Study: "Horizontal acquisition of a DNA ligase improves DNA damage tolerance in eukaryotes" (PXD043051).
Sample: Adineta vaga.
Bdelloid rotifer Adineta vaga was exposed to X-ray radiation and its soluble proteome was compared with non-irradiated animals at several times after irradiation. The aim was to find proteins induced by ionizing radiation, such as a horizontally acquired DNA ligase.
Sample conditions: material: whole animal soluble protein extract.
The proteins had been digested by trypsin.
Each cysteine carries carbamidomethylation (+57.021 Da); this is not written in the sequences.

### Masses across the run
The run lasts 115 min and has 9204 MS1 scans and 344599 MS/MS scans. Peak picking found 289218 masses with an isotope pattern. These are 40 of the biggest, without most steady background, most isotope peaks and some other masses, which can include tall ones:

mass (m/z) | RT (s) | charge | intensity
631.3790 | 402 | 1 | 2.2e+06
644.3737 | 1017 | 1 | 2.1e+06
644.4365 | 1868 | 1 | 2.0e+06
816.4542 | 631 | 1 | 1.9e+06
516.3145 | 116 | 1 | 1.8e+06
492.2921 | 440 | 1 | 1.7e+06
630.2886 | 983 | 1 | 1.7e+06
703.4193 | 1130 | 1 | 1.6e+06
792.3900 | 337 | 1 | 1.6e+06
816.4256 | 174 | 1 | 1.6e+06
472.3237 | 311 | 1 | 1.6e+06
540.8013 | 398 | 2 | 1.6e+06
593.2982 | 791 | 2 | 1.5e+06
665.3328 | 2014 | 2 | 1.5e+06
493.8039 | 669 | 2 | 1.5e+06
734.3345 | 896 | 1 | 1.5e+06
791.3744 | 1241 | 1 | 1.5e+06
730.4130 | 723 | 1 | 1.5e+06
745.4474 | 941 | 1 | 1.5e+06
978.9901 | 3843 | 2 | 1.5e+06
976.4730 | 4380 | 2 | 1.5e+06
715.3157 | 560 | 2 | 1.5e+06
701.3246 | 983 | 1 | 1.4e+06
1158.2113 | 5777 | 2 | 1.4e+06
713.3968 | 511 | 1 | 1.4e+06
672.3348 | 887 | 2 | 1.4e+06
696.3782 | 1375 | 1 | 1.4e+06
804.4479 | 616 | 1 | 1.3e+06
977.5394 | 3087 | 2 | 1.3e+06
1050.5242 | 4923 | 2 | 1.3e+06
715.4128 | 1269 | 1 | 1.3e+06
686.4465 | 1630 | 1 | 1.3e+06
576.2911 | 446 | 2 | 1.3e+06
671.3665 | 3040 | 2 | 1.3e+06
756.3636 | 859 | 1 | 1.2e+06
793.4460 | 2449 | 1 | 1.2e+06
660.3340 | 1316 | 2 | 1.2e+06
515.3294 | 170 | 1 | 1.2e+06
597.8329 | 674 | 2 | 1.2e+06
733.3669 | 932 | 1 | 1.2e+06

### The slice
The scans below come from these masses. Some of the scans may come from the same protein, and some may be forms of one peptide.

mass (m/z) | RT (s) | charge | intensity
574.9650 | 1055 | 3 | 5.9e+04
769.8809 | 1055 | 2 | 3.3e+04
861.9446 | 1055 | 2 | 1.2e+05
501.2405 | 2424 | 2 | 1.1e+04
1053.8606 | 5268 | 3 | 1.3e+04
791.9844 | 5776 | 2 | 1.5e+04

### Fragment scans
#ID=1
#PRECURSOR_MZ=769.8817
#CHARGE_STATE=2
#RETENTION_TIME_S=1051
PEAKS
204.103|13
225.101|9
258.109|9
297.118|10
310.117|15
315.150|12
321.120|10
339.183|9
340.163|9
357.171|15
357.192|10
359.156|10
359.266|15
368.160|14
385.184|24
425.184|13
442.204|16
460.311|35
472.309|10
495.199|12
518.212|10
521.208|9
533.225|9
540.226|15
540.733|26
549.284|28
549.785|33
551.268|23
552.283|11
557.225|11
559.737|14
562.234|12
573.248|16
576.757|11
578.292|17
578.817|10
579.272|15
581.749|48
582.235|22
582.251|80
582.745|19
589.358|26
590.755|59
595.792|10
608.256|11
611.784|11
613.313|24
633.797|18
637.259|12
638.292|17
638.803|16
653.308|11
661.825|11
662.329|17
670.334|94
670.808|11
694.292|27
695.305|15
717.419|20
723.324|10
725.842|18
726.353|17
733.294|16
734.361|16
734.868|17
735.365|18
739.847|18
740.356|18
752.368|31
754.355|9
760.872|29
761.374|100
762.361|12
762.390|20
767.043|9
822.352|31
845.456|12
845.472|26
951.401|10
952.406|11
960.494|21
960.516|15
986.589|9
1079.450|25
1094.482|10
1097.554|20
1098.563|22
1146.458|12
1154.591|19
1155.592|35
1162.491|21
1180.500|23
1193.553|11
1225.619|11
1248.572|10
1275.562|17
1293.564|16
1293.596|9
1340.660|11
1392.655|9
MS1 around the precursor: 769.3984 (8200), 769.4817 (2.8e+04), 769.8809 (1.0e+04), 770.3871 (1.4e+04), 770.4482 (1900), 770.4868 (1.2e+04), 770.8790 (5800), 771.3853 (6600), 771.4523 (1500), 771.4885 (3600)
Peak annotations:
258.11 int QE
297.12 b3-NH3
310.12 int GHD
359.16 int QET
359.27 y3
368.16 b4-NH3
385.18 b4
425.18 b5-NH3
442.20 b5
460.31 y4
540.23 b10++
549.28 y9++
549.79 y9++ iso1
551.27 a6
562.23 b6-NH3
579.27 b6
581.75 b11-H2O++
582.24 b11-NH3++
589.36 y5
590.76 b11++
613.31 y11++
638.29 b12-H2O++
661.83 y12-NH3++
662.33 y12-NH3++ iso1
670.33 y12++
694.29 b7
717.42 y6
725.84 y13-NH3++
734.36 y13++
734.87 y13++ iso1
735.37 y13++ iso2
760.87 precursor-H2O++
761.37 precursor-NH3++
822.35 b8
845.47 y7
960.49 y8
1079.45 b10
1097.55 y9
1098.56 y9 iso1
1154.59 y10
1162.49 b11-H2O
1180.50 b11
1225.62 y11
1275.56 b12-H2O
1293.60 b12
1392.66 b13
First choice: AQNAGHDQQETIVK
Match confidence: very high

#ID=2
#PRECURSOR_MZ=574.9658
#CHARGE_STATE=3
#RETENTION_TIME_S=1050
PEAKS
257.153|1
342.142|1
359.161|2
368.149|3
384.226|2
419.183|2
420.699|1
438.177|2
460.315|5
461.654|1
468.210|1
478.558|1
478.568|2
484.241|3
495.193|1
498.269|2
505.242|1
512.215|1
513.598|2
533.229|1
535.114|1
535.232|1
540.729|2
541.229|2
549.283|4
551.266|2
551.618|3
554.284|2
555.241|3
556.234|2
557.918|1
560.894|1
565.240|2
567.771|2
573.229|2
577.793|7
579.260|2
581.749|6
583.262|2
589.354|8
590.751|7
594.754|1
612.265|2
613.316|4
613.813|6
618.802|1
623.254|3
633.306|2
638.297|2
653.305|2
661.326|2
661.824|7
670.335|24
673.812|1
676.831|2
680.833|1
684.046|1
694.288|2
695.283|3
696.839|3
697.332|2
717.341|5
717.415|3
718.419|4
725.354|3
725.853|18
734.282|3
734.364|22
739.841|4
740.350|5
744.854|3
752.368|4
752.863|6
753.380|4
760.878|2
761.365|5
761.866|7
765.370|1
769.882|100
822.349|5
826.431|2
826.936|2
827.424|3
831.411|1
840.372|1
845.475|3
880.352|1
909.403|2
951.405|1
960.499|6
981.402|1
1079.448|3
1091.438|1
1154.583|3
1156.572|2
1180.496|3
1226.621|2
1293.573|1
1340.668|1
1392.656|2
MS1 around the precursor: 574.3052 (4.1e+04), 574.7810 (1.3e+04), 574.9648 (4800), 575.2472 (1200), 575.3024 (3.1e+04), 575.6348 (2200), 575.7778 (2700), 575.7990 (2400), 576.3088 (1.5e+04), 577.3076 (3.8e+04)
Compared with scan 1, this peptide measures about 184.13 Da heavier. The two peak together, so the shorter may have broken off the longer in the ion source. Recurring here: that scan's y6, y7, y8, y9++, y10, y11++, y12++ and y13++.
Peak annotations:
384.23 b4
438.18 int GHDQ
460.32 y4
498.27 b5
549.28 y9++
567.77 b11++
577.79 y10++
589.35 y5
613.32 y11++
613.81 y11++ iso1
661.33 y12-H2O++
661.82 y12-NH3++
670.34 y12++
673.81 b13-H2O++
717.42 y6
725.35 y13-H2O++
725.85 y13-NH3++
734.36 y13++
760.88 y14-H2O++
761.37 y14-NH3++
761.87 y14-NH3++ iso1
769.88 y14++
826.43 y15++
826.94 y15++ iso1
845.48 y7
960.50 y8
1154.58 y10
First choice: AIAQNAGHDQQETIVK
Match confidence: very high

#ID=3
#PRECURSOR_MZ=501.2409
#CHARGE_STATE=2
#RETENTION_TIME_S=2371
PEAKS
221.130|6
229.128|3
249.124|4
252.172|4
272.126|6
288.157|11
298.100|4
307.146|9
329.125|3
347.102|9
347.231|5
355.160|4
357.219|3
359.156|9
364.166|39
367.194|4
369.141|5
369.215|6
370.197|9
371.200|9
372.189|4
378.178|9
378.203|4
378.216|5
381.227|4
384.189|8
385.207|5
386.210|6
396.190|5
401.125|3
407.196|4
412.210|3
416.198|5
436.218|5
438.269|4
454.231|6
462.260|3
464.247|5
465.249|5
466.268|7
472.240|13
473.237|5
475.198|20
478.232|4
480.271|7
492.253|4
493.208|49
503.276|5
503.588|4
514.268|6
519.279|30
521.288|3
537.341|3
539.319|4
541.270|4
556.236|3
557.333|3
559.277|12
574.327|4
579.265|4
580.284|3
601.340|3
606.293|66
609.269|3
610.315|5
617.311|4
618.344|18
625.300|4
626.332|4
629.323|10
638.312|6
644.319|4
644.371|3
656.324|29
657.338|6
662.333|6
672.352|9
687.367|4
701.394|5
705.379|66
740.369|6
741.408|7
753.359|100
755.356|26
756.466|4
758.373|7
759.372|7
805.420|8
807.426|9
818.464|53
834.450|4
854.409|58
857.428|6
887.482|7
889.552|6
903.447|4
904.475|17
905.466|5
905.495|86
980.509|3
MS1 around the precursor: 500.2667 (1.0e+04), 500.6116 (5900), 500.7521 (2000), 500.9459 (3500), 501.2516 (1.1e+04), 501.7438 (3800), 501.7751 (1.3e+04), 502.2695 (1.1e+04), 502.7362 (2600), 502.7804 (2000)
Peak annotations:
221.13 a2
249.12 b2
307.15 y2
347.10 int EGC
364.17 y3
378.18 b3-H2O
396.19 b3
475.20 y4-H2O
493.21 y4
606.29 y5
638.31 b5
753.36 y6
854.41 y7
First choice: FTFIEGCK
Match confidence: very high

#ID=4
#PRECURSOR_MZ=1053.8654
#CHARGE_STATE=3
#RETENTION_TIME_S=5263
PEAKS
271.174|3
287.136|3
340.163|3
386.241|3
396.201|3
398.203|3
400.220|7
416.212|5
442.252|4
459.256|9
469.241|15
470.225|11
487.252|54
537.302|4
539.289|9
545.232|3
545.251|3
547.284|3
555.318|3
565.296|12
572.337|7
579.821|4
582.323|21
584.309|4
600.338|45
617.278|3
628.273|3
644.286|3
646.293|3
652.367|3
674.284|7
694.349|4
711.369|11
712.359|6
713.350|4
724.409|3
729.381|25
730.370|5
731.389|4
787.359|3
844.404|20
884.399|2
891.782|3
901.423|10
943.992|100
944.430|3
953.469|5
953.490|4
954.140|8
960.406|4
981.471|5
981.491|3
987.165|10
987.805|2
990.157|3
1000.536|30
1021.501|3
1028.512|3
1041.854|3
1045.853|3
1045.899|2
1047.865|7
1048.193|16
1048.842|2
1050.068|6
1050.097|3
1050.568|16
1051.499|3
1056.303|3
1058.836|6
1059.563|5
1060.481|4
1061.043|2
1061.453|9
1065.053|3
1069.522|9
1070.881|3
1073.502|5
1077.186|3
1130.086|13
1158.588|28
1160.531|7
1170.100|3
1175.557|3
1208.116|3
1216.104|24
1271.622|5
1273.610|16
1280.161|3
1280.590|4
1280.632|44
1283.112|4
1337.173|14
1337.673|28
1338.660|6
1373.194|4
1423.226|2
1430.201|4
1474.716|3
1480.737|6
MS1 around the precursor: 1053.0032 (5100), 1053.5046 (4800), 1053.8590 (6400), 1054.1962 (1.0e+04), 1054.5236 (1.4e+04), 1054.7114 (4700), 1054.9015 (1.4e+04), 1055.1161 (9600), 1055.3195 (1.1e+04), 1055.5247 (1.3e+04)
Peak annotations:
287.14 int TNA
340.16 int PGGGA
398.20 b4-H2O
400.22 int ITNA
416.21 b4
459.26 a5
469.24 b5-H2O
470.23 b5-NH3
487.25 b5
539.29 y4
572.34 a6
579.82 y10++
582.32 b6-H2O
600.34 b6
652.37 y5
711.37 b7-H2O
712.36 b7-NH3
729.38 b7
844.40 b8
884.40 b9-NH3
901.42 b9
943.99 y18++
987.17 y28+++
1000.54 y19++
1047.87 precursor-H2O+++
1048.19 precursor-NH3+++
1050.07 y20++
1059.56 y9
1061.45 b10
1130.09 y21++
1158.59 y22++
1160.53 b11
1216.10 y23++
1271.62 y24-H2O++
1273.61 b12
1280.63 y24++
1337.17 y25++
1337.67 y25++ iso1
First choice: SITNAIEDGCVIPGGGAFEIVAHQALTQYK
Match confidence: high

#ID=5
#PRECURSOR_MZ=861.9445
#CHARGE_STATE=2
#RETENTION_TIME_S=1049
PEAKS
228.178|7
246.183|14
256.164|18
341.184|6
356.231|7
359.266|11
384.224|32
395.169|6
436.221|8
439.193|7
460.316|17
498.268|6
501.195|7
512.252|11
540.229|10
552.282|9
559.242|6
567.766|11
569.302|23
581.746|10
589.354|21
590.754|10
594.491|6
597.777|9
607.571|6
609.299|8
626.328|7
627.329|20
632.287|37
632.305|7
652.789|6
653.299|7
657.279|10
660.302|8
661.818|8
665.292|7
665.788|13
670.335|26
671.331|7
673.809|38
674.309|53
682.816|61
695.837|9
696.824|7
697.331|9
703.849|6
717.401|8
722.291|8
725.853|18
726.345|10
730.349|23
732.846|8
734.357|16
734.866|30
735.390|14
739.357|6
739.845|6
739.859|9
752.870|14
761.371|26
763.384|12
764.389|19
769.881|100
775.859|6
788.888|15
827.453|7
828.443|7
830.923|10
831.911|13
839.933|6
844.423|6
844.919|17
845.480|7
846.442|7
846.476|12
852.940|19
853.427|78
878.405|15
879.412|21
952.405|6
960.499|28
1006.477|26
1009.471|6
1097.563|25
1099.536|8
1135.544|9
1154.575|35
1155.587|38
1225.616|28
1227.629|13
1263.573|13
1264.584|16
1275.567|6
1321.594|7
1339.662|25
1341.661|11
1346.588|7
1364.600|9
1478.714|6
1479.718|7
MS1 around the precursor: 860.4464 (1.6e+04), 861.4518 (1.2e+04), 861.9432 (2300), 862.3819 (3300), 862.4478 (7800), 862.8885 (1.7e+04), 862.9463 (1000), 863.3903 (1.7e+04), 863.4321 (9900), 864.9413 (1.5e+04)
Same neutral mass as scan 2, at another charge and at about the same time. Shared peaks include that scan's y5, y6, y7, y8, y10, y12++, y13++ and y14++.
Peak annotations:
246.18 y2
256.16 b3
356.23 a4
359.27 y3
384.22 b4
460.32 y4
498.27 b5
501.20 int DQQE
552.28 b6-NH3
567.77 b11++
569.30 b6
589.35 y5
609.30 b7-NH3
626.33 b7
632.29 b12++
661.82 y12-NH3++
670.34 y12++
673.81 b13-H2O++
674.31 b13-NH3++
682.82 b13++
717.40 y6
725.85 y13-NH3++
730.35 b14-H2O++
734.36 y13++
735.39 a8
739.36 b14++
739.86 b14++ iso1
761.37 y14-NH3++
763.38 b8
769.88 y14++
788.89 b15++
827.45 y7-H2O
828.44 y7-NH3
845.48 y7
852.94 precursor-H2O++
853.43 precursor-NH3++
878.41 b9
960.50 y8
1006.48 b10
1097.56 y9
1154.58 y10
1155.59 y10 iso1
1225.62 y11
1263.57 b12
1264.58 b12 iso1
1339.66 y12
1346.59 b13-H2O
1364.60 b13
First choice: AIAQNAGHDQQETIVK
Match confidence: very high

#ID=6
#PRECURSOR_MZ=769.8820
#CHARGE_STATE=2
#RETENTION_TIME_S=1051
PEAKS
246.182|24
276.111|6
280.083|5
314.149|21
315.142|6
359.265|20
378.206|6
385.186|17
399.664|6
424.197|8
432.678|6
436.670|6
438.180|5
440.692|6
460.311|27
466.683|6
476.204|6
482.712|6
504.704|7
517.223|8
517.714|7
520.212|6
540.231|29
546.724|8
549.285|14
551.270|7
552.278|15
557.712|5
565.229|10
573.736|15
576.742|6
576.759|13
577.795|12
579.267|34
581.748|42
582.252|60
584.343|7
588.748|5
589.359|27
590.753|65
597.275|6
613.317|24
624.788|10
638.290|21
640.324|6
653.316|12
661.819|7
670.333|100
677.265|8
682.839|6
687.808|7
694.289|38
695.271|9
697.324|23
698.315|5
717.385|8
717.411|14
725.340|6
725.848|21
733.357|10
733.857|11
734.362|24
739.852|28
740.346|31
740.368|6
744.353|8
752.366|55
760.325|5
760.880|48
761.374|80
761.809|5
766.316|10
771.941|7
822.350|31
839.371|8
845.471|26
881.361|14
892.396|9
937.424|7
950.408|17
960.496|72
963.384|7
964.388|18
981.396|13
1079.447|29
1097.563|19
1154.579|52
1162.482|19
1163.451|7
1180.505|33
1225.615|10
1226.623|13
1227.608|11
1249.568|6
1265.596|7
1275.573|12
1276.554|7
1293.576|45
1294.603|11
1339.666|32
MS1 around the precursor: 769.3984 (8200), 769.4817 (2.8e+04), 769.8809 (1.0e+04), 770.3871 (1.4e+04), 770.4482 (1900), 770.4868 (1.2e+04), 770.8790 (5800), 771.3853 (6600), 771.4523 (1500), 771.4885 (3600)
The same precursor as scan 1 and at about the same time. Shared peaks include scan 1's y8, y9, y9++, y10, y11, y11++, y12++ and y13++.
Peak annotations:
246.18 y2
314.15 b3
359.27 y3
385.19 b4
424.20 b5-H2O
460.31 y4
540.23 b10++
549.29 y9++
551.27 a6
577.80 y10++
579.27 b6
581.75 b11-H2O++
582.25 b11-H2O++ iso1
589.36 y5
590.75 b11++
613.32 y11++
638.29 b12-H2O++
661.82 y12-NH3++
670.33 y12++
677.27 b7-NH3
694.29 b7
717.41 y6
725.85 y13-NH3++
734.36 y13++
760.88 precursor-H2O++
761.37 precursor-NH3++
822.35 b8
845.47 y7
950.41 b9
960.50 y8
1079.45 b10
1097.56 y9
1154.58 y10
1162.48 b11-H2O
1163.45 b11-NH3
1180.51 b11
1225.62 y11
1226.62 y11 iso1
1265.60 a12
1275.57 b12-H2O
1276.55 b12-NH3
1293.58 b12
1339.67 y12
First choice: AQNAGHDQQETIVK
Match confidence: very high

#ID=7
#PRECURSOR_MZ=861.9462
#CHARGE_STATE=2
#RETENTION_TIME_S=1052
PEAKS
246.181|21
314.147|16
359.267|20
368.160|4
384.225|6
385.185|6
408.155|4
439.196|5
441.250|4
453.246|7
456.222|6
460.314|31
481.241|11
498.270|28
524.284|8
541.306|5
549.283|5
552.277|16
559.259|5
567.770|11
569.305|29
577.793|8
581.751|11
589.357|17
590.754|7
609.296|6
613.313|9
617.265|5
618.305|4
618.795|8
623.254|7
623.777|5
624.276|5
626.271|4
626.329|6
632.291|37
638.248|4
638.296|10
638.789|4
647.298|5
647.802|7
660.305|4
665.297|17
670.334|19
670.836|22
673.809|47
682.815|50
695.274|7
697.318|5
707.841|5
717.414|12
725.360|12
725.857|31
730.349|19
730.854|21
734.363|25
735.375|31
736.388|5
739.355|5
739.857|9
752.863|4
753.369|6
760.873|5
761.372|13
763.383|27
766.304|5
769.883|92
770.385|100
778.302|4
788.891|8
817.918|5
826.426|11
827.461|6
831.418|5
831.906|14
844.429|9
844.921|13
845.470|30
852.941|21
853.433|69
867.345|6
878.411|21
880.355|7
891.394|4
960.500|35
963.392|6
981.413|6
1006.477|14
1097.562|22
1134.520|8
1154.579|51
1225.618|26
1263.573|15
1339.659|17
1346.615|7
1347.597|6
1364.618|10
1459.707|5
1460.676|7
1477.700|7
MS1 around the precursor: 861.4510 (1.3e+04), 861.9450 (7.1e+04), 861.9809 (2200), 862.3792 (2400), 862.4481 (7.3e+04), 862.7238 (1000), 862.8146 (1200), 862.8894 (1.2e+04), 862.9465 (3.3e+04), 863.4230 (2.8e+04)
The same neutral mass as scan 2, at another charge and at about the same time. Shared peaks include scan 2's y9++, y10, y10++, y11++, y12++, y13++, y14++ and y15++.
Peak annotations:
246.18 y2
314.15 int AQN
359.27 y3
384.23 b4
385.19 int AQNA
460.31 y4
481.24 b5-NH3
498.27 b5
541.31 a6
549.28 y9++
552.28 b6-NH3
559.26 b11-NH3++
567.77 b11++
569.31 b6
577.79 y10++
589.36 y5
609.30 b7-NH3
613.31 y11++
623.78 b12-NH3++
624.28 b12-NH3++ iso1
626.33 b7
632.29 b12++
670.33 y12++
670.84 y12++ iso1
673.81 b13-H2O++
682.82 b13++
717.41 y6
725.36 y13-H2O++
725.86 y13-NH3++
730.35 b14-H2O++
730.85 b14-H2O++ iso1
734.36 y13++
739.36 b14++
760.87 y14-H2O++
761.37 y14-NH3++
763.38 b8
769.88 y14++
770.39 y14++ iso1
788.89 b15++
817.92 y15-NH3++
826.43 y15++
827.46 y7-H2O
845.47 y7
852.94 precursor-H2O++
853.43 precursor-NH3++
878.41 b9
960.50 y8
1006.48 b10
1097.56 y9
1134.52 b11
1154.58 y10
1225.62 y11
1263.57 b12
1339.66 y12
1346.62 b13-H2O
1347.60 b13-NH3
1364.62 b13
1459.71 b14-H2O
1460.68 b14-NH3
1477.70 b14
First choice: AIAQNAGHDQQETIVK
Match confidence: very high

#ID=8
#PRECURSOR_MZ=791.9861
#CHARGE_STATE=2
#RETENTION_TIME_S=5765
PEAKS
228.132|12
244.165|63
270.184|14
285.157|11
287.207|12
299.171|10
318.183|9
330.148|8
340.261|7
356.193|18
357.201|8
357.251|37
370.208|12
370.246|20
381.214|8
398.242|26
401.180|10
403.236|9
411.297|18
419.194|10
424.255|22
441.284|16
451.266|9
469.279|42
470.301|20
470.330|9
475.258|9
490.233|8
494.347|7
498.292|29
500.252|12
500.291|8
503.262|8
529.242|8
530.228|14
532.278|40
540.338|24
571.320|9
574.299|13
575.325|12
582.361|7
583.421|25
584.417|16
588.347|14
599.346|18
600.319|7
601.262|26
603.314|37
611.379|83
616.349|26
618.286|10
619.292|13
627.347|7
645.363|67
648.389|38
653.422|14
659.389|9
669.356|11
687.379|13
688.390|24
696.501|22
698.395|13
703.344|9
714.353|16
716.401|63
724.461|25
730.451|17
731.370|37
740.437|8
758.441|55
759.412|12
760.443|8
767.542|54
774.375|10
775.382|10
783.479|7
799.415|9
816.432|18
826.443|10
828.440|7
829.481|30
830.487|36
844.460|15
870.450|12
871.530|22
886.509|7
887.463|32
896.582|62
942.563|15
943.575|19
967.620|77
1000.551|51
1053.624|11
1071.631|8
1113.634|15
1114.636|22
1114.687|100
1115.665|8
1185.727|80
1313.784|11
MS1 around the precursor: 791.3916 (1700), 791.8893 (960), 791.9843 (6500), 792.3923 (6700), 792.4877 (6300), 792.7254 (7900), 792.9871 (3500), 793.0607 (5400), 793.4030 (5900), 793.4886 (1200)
Peak annotations:
244.17 y2
270.18 b3
285.16 int GVQ
299.17 int VQA
340.26 int LLI
356.19 int GVQA
357.25 y3
370.25 a4
381.21 b4-NH3
398.24 b4
411.30 int ALLI
419.19 int AFAE
441.28 a5
451.27 b5-H2O
469.28 b5
470.33 y4
583.42 y5
616.35 b6
648.39 y12-H2O++
659.39 a7
687.38 b7
696.50 y6
767.54 y7
783.48 precursor-NH3++
816.43 b8
870.45 b9-NH3
887.46 b9
896.58 y8
967.62 y9
1000.55 b10
1113.63 b11
1114.69 y10
1185.73 y11
1313.78 y12
First choice: LGVQAFAEALLIIPK
Match confidence: very high

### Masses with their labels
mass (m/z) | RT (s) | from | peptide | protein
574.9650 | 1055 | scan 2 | AIAQNAGHDQQETIVK | Chaperonin (A0A818NDQ4)
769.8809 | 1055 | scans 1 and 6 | AQNAGHDQQETIVK | Chaperonin (A0A818NDQ4)
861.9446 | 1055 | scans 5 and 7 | AIAQNAGHDQQETIVK | Chaperonin (A0A818NDQ4)
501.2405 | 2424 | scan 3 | FTFIEGCK | Chaperonin (A0A818NDQ4)
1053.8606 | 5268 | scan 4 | SITNAIEDGCVIPGGGAFEIVAHQALTQYK | Chaperonin (A0A818NDQ4)
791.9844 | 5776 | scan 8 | LGVQAFAEALLIIPK | Chaperonin (A0A818NDQ4)

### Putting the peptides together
- Scans 1, 2, 3, 4, 5, 6, 7 and 8: 5 peptides of Chaperonin (IZO911_LOCUS42953, A0A818NDQ4, Adineta steineri). These scans cover residues 362-369, 399-428 and 437-467 of its 536 residues.